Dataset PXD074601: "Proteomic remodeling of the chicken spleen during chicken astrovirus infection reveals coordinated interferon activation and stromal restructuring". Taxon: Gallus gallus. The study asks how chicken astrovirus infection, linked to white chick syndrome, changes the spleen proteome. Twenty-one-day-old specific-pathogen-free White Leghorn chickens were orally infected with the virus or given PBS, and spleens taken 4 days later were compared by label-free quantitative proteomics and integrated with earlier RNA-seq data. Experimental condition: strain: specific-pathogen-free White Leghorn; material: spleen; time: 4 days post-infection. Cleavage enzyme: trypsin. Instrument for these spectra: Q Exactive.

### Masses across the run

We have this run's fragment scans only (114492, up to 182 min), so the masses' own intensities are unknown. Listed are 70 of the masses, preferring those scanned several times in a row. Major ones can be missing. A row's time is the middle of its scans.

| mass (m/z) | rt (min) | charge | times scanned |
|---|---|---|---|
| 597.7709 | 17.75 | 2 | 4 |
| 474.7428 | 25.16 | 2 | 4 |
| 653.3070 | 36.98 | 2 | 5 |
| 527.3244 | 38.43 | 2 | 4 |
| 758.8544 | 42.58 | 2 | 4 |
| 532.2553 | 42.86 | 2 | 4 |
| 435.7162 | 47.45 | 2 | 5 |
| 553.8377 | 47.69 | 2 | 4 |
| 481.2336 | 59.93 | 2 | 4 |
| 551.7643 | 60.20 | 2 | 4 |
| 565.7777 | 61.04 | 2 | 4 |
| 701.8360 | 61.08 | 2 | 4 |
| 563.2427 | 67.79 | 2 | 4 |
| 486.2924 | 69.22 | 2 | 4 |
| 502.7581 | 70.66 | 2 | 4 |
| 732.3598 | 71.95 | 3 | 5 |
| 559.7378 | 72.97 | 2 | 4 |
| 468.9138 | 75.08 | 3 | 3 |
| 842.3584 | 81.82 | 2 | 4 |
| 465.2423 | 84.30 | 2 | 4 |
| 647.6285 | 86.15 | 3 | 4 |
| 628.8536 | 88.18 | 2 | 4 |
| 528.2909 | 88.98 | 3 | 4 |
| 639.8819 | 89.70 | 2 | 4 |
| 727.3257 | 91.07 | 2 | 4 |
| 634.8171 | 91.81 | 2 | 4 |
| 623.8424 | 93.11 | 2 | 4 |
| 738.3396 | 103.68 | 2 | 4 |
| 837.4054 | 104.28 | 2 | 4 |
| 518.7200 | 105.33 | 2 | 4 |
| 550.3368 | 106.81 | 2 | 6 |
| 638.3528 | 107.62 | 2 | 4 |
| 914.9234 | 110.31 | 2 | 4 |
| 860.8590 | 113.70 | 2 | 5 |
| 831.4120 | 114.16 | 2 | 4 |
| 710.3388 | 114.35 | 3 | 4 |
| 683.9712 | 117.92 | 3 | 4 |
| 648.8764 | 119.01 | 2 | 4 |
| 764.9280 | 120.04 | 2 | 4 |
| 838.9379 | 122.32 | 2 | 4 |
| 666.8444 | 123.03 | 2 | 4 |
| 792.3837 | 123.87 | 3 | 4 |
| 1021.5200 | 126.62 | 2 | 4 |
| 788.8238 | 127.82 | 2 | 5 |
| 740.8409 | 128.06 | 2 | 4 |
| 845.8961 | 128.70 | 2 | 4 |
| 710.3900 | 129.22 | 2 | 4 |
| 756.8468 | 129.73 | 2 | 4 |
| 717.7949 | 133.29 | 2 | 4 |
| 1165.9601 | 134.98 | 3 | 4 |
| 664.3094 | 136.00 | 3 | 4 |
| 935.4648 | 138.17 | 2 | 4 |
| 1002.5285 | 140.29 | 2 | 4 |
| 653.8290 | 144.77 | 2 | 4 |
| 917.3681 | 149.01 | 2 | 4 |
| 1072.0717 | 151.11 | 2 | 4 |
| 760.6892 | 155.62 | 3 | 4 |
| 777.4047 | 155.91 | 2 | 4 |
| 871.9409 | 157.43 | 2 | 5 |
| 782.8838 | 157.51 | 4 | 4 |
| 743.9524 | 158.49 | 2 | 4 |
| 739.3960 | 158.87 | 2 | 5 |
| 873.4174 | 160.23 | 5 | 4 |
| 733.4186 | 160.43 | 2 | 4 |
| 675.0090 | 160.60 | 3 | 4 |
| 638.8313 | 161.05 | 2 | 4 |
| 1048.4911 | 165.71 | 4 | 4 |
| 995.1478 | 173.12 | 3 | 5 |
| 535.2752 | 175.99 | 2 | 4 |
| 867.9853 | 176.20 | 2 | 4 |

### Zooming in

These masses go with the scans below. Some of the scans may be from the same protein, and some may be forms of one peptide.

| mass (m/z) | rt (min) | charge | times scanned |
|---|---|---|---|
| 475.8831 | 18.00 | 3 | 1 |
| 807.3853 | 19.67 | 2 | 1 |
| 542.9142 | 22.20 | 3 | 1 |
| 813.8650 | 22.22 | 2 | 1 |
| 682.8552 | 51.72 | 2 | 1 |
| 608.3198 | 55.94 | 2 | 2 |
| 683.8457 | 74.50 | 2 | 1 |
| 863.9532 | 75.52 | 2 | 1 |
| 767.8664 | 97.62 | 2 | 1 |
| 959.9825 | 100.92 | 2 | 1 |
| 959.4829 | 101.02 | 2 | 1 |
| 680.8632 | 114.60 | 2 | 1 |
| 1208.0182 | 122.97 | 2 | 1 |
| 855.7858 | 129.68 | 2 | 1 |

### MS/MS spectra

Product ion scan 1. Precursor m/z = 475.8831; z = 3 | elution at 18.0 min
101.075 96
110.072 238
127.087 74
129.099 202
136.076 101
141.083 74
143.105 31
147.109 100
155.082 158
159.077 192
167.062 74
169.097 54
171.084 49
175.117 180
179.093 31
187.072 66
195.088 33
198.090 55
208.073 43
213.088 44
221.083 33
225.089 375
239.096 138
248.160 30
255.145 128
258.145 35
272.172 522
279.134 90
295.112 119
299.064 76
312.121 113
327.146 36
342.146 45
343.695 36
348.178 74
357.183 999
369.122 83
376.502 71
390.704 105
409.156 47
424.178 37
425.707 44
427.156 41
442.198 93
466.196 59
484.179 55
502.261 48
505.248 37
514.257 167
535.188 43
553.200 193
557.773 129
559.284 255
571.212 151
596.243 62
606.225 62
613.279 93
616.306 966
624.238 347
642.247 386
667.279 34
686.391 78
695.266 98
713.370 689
Peak identities: 110.072 Imm-H, 127.087 internal PG-CO, 155.082 internal PG, 159.077 internal SA, 169.097 internal AP, 175.117 y(1)+, 255.145 y(2)-NH3+, 272.172 y(2)+, 348.178 y(7)-H2O++, 357.183 y(7)++, 427.156 b(4)+, 484.179 b(5)+, 502.261 y(4)+, 553.200 b(6)-H2O+, 559.284 y(5)+, 571.212 b(6)+, 616.306 y(6)+, 624.238 b(7)-H2O+, 642.247 b(7)+
Match: SHSDGSAAPGGTEPR
Posterior probability: 99%
Source protein: Nuclear mitotic apparatus protein (NUMA, D8MIU8)

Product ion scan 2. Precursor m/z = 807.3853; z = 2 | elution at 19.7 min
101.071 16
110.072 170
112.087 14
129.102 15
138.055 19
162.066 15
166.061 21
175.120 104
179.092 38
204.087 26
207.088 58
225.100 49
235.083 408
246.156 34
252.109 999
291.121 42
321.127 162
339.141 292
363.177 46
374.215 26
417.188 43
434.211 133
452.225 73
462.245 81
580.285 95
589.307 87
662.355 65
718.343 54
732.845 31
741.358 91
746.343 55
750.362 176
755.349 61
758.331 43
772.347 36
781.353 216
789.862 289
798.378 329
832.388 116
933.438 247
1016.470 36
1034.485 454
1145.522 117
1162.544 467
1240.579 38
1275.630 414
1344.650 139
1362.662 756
Peak identities: 101.071 Imm-Q, 110.072 Imm-H, 112.087 Imm-R-NH3, 175.120 y(1)+, 207.088 internal HS-H2O, 225.100 internal HS, 235.083 b(2)-NH3+, 246.156 y(2)+, 252.109 b(2)+, 321.127 b(3)-H2O+, 339.141 b(3)+, 374.215 y(3)+, 434.211 b(4)-H2O+, 452.225 b(4)+, 580.285 b(5)+, 589.307 y(5)+, 718.343 y(6)+, 741.358 y(13)-H2O++, 750.362 y(13)++, 798.378 precursor-H2O++, 832.388 y(7)+, 933.438 y(8)+, 1016.470 y(9)-H2O+, 1034.485 y(9)+, 1145.522 y(10)-NH3+, 1162.544 y(10)+, 1275.630 y(11)+, 1344.650 y(12)-H2O+, 1362.662 y(12)+
Match: NHSLQTTNENTQAR
Posterior probability: 99%
Source protein: peptidylprolyl isomerase (FKBP15, A0A8V1AII9)

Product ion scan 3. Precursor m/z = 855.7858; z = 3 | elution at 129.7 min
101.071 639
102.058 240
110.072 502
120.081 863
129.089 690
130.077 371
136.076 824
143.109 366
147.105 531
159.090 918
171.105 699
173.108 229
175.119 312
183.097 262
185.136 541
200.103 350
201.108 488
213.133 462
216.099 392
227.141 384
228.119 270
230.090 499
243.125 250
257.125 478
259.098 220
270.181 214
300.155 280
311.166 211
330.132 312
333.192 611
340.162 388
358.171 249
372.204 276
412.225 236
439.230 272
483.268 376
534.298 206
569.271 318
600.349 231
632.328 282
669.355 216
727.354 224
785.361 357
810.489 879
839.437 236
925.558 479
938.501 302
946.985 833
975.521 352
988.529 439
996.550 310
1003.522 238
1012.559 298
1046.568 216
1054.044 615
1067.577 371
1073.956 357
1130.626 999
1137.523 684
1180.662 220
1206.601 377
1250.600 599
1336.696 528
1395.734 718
Peak identities: 101.071 Imm-Q, 110.072 Imm-H, 300.155 b(3)+, 412.225 y(3)+, 483.268 y(4)+, 534.298 y(9)++, 1003.522 y(19)-H2O++, 1012.559 y(19)++, 1067.577 y(9)+, 1180.662 y(10)+, 1395.734 y(12)+
Match: VAEELASATAQVSQLQLELTAHQK
Posterior probability: 70%
Source protein: peptidylprolyl isomerase (FKBP15, A0A8V1AII9), if the peptide is right

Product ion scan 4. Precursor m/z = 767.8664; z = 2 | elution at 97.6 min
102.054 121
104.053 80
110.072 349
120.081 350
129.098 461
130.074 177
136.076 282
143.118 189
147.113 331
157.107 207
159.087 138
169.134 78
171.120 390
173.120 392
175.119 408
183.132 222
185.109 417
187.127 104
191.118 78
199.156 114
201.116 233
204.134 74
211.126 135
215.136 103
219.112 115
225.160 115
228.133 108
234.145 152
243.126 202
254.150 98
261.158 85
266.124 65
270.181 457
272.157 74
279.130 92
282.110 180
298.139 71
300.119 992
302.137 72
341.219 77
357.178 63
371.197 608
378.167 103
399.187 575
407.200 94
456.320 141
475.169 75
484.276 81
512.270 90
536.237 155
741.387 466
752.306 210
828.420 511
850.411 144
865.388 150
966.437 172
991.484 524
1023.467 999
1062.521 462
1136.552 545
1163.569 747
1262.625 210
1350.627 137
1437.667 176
Peak identities: 102.054 Imm-E, 104.053 Imm-M, 147.113 y(1)+, 254.150 internal LGT-H2O, 270.181 internal VLG, 272.157 internal LGT, 282.110 b(3)-H2O+, 300.119 b(3)+, 399.187 b(4)+, 407.200 y(3)+, 475.169 internal TDEE, 484.276 a(5)+, 512.270 b(5)+, 536.237 y(4)+, 752.306 y(6)+, 865.388 y(7)+, 966.437 y(8)+, 1023.467 y(9)+, 1136.552 y(10)+, 1350.627 y(12)+, 1437.667 y(13)+
Match: PSDVLGTITDEEMK
Posterior probability: 99%
Source protein: Nuclear mitotic apparatus protein (NUMA, D8MIU8)

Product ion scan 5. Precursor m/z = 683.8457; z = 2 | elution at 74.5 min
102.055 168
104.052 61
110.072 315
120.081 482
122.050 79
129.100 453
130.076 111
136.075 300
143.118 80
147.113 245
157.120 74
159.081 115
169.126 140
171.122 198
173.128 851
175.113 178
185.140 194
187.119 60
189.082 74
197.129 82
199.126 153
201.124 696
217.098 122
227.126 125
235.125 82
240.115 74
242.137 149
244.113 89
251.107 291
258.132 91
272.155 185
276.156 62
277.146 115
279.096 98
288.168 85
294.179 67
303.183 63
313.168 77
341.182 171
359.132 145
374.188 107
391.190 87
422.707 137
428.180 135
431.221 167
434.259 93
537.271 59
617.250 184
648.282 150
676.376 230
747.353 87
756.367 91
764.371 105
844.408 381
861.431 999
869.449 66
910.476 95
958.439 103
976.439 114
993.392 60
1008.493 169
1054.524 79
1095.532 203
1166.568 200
Peak identities: 120.081 Imm-F, 147.113 y(1)+, 173.128 a(2)+, 201.124 b(2)+, 341.182 b(4)-H2O+, 422.707 y(8)-NH3++, 428.180 internal PSQD, 431.221 y(8)++, 434.259 y(4)+, 747.353 y(7)-NH3+, 764.371 y(7)+, 844.408 y(8)-NH3+, 861.431 y(8)+, 1008.493 y(9)+, 1095.532 y(10)+, 1166.568 y(11)+
Match: SLASFPSQDSLSK
Posterior probability: 99%
Source protein: Nuclear mitotic apparatus protein (NUMA, D8MIU8)

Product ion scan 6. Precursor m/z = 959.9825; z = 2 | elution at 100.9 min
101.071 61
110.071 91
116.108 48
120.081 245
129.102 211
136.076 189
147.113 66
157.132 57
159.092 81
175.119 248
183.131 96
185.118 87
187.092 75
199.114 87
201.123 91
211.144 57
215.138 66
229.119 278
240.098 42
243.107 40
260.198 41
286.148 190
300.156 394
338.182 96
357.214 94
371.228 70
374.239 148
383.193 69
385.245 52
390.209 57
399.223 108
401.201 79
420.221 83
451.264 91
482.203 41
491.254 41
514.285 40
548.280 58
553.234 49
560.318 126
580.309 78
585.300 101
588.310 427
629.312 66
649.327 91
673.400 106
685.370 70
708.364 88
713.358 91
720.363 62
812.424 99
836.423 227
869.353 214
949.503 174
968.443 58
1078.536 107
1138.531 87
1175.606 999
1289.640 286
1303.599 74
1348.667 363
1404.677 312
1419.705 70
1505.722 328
Peak identities: 101.071 Imm-Q, 136.076 Imm-Y, 175.119 y(1)+, 201.123 a(2)+, 215.138 internal LT, 229.119 b(2)+, 300.156 b(3)+, 338.182 y(2)+, 401.201 internal DALT, 451.264 y(3)+, 514.285 b(5)+, 580.309 y(4)+, 588.310 y(9)++, 629.312 b(6)+, 708.364 y(5)+, 836.423 y(6)+, 949.503 y(7)+, 1078.536 y(8)+, 1175.606 y(9)+, 1289.640 y(10)+, 1404.677 y(11)+, 1505.722 y(12)+
Match: LDALTDNPEIQQEIYR isolated at M+1
Posterior probability: 99%
Source protein: NADH dehydrogenase [ubiquinone] 1 alpha subcomplex assembly factor 4 (NDUFAF4, E1C7K8)

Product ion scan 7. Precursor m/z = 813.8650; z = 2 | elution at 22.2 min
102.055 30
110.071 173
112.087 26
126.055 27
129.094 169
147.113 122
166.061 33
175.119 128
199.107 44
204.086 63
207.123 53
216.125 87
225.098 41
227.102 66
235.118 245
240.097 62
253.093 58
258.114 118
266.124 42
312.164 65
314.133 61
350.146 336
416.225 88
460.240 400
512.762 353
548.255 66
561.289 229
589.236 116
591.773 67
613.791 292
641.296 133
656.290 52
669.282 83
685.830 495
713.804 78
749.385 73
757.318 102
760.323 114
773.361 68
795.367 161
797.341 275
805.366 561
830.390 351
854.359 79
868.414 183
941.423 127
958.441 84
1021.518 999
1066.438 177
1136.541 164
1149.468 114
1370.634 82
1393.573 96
Peak identities: 102.055 Imm-E, 110.071 Imm-H, 147.113 y(1)+, 314.133 internal PDT, 460.240 y(4)+, 548.255 y(10)++, 561.289 y(5)+, 591.773 y(11)++, 656.290 y(12)++, 669.282 b(6)+, 713.804 y(13)++, 757.318 y(14)++, 773.361 y(7)+, 797.341 b(7)+, 805.366 precursor-NH3++, 830.390 y(8)+, 854.359 b(8)+, 941.423 y(9)-NH3+, 958.441 y(9)+, 1066.438 b(10)+, 1149.468 b(11)-H2O+, 1393.573 b(13)+
Match: LSDESHQGPDTPESK
Posterior probability: 99%
Source protein: Nuclear mitotic apparatus protein (NUMA, D8MIU8)

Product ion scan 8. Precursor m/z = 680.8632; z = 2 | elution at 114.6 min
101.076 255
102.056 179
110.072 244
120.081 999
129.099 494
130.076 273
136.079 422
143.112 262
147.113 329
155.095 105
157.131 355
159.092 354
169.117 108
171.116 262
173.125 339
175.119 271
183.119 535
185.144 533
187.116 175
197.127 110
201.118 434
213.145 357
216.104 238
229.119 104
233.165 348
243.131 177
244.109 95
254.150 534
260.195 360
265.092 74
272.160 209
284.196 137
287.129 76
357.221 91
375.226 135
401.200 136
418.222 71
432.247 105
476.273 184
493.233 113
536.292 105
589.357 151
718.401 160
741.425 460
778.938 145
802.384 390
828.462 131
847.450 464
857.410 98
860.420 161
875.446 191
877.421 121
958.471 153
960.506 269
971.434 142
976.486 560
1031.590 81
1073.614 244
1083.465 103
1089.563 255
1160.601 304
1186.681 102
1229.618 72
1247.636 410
Peak identities: 102.056 Imm-E, 147.113 y(1)+, 254.150 b(3)-H2O+, 260.195 y(2)+, 272.160 b(3)+, 375.226 y(3)+, 476.273 y(4)+, 536.292 y(9)-H2O++, 589.357 y(5)+, 718.401 y(6)+, 847.450 y(7)+, 958.471 y(8)-H2O+, 976.486 y(8)+, 1089.563 y(9)+, 1160.601 y(10)+, 1229.618 y(11)-H2O+, 1247.636 y(11)+
Match: ISALEEELTDLK
Posterior probability: 99%
Source protein: peptidylprolyl isomerase (FKBP15, A0A8V1AII9)

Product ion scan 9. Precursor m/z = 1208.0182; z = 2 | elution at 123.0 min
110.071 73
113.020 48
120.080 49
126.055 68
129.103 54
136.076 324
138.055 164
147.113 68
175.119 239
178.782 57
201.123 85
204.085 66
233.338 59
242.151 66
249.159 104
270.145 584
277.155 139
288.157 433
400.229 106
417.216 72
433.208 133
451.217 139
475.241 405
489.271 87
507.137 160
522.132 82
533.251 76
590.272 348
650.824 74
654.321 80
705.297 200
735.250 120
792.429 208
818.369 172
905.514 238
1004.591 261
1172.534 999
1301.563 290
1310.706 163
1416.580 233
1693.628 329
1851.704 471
Peak identities: 136.076 Imm-Y, 175.119 y(1)+, 201.123 internal SI, 242.151 internal QL, 249.159 internal IY-CO, 270.145 b(3)-H2O+, 277.155 internal IY, 288.157 b(3)+, 433.208 b(4)-H2O+, 451.217 b(4)+, 475.241 y(3)+, 522.132 internal C[+45.9877]QDE, 590.272 y(4)+, 705.297 y(5)+, 818.369 y(6)+, 1172.534 y(9)+, 1301.563 y(10)+, 1416.580 y(11)+, 1693.628 y(13)+, 1851.704 y(15)+
Match: SSIYLGTC[+45.9877]QDEPEQLDDWNR
Posterior probability: 99%
Source protein: Nuclear mitotic apparatus protein (NUMA, D8MIU8)

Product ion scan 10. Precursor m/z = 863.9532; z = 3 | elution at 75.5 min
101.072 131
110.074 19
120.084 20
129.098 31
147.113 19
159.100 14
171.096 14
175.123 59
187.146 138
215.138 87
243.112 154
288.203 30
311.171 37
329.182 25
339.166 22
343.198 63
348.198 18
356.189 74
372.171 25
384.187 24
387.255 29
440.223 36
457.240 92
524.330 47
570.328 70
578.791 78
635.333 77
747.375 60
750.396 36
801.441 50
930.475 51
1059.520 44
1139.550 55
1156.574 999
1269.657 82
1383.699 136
Peak identities: none
Match: not identified

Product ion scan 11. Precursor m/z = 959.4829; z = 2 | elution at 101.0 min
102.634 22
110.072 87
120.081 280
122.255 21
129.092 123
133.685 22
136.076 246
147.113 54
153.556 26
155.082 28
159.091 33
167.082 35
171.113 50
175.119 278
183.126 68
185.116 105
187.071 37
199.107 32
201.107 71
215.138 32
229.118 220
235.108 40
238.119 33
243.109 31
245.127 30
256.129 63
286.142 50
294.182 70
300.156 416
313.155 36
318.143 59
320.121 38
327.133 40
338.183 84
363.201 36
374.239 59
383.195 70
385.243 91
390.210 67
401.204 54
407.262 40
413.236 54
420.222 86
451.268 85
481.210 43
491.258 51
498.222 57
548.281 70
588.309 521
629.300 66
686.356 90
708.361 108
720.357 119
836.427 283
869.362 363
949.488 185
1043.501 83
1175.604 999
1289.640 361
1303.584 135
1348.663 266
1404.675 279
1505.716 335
Peak identities: 136.076 Imm-Y, 175.119 y(1)+, 187.071 internal DA, 215.138 internal LT, 229.118 b(2)+, 300.156 b(3)+, 327.133 internal DNP, 338.183 y(2)+, 385.243 a(4)+, 401.204 internal DALT, 413.236 b(4)+, 451.268 y(3)+, 588.309 y(9)++, 708.361 y(5)+, 836.427 y(6)+, 1175.604 y(9)+, 1289.640 y(10)+, 1404.675 y(11)+, 1505.716 y(12)+
Match: LDALTDNPEIQQEIYR
Posterior probability: 99%
Source protein: NADH dehydrogenase [ubiquinone] 1 alpha subcomplex assembly factor 4 (NDUFAF4, E1C7K8)

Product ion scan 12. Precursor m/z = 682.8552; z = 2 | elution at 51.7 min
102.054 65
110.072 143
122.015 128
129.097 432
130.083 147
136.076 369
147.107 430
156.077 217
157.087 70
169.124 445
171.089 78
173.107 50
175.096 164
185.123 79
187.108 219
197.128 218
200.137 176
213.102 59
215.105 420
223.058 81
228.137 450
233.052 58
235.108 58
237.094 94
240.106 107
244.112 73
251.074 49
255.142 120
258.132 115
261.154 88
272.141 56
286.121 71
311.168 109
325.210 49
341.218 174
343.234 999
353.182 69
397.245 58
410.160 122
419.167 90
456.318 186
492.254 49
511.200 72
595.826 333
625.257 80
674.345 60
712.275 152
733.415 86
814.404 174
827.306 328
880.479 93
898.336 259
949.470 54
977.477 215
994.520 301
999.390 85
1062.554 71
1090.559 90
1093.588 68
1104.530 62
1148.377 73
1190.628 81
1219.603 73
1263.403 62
Peak identities: 102.054 Imm-E, 353.182 b(4)-H2O+, 595.826 y(10)++, 674.345 precursor-NH3++, 733.415 y(6)+, 880.479 y(7)+, 994.520 y(8)+, 1093.588 y(9)+
Match: SSPVNFTEEVKK
Posterior probability: 90%
Source protein: peptidylprolyl isomerase (FKBP15, A0A8V1AII9)

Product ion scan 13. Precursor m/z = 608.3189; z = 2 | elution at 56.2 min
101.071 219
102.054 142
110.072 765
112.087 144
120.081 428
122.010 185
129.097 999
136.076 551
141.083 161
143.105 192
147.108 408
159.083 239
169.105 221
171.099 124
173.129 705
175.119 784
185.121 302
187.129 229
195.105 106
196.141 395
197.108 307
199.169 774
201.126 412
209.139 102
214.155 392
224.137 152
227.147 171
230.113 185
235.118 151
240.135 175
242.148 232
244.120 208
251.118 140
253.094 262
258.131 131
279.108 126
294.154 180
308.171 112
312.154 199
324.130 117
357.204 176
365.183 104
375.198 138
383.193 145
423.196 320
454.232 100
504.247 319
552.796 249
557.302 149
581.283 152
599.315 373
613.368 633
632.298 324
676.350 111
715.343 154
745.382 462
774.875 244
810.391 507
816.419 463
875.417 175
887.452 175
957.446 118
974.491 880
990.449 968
Peak identities: 101.071 a(1)+, 102.054 Imm-E, 112.087 Imm-R-NH3, 175.119 y(1)+, 214.155 a(2)+, 224.137 b(2)-H2O+, 230.113 internal SAA, 242.148 b(2)+, 312.154 b(3)-NH3+, 375.198 y(3)+, 383.193 b(4)-NH3+, 454.232 b(5)-NH3+, 504.247 y(4)+, 599.315 precursor-H2O++, 632.298 y(5)+, 745.382 y(6)+, 816.419 y(7)+, 887.452 y(8)+, 957.446 y(9)-NH3+, 974.491 y(9)+
Match: QLSAALQEAER
Posterior probability: 99%
Source protein: peptidylprolyl isomerase (FKBP15, A0A8V1AII9)

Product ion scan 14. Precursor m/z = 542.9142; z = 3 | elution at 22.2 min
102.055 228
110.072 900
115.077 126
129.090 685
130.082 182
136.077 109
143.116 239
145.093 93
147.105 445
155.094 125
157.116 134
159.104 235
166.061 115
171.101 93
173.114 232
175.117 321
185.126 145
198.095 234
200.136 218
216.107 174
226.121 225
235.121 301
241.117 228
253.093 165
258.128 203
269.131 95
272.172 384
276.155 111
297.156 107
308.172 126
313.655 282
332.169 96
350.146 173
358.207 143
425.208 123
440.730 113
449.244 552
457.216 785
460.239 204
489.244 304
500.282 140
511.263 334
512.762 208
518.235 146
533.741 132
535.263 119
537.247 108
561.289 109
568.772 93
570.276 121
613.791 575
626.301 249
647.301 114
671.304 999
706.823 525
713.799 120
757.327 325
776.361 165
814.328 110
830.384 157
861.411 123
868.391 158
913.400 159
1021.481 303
Same neutral mass as scan 7, at another charge and at about the same time. The peaks in common include that scan's y(4)+, y(5)+, y(8)+, y(13)++ and y(14)++.
Peak identities: 102.055 Imm-E, 110.072 Imm-H, 460.239 y(4)+, 537.247 precursor-NH3+++, 561.289 y(5)+, 647.301 y(12)-H2O++, 713.799 y(13)++, 757.327 y(14)++, 830.384 y(8)+
Match: LSDESHQGPDTPESK
Posterior probability: 90%
Source protein: Nuclear mitotic apparatus protein (NUMA, D8MIU8)

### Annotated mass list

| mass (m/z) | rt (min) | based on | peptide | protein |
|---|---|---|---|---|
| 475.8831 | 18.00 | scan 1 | SHSDGSAAPGGTEPR | NUMA |
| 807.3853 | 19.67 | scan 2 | NHSLQTTNENTQAR | FKBP15 |
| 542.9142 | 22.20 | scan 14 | LSDESHQGPDTPESK | NUMA |
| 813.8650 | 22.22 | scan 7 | LSDESHQGPDTPESK | NUMA |
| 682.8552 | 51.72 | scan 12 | SSPVNFTEEVKK | FKBP15 |
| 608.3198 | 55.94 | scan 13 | QLSAALQEAER | FKBP15 |
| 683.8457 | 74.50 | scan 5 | SLASFPSQDSLSK | NUMA |
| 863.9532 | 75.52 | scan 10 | unknown | - |
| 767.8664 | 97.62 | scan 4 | PSDVLGTITDEEMK | NUMA |
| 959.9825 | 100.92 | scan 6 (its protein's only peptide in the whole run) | LDALTDNPEIQQEIYR isolated at M+1 | NDUFAF4 (rests on one peptide) |
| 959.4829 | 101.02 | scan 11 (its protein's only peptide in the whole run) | LDALTDNPEIQQEIYR | NDUFAF4 (rests on one peptide) |
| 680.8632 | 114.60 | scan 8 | ISALEEELTDLK | FKBP15 |
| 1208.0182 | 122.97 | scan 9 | SSIYLGTC[+45.9877]QDEPEQLDDWNR | NUMA |
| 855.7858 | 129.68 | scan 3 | VAEELASATAQVSQLQLELTAHQK (uncertain) | FKBP15, if the peptide is right |

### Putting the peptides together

- Scans 1, 4, 5, 7, 9 and 14: 5 peptides of Nuclear mitotic apparatus protein (NUMA, D8MIU8). These scans cover residues 1754-1768, 1869-1881, 1924-1943, 1968-1981 and 2028-2042 of its 2141 residues.
- Scans 2, 8, 12 and 13: 4 peptides of peptidylprolyl isomerase (FKBP15, A0A8V1AII9). These scans cover residues 610-623, 665-675, 715-726 and 897-908 of its 1251 residues. Scan 3 may belong here too.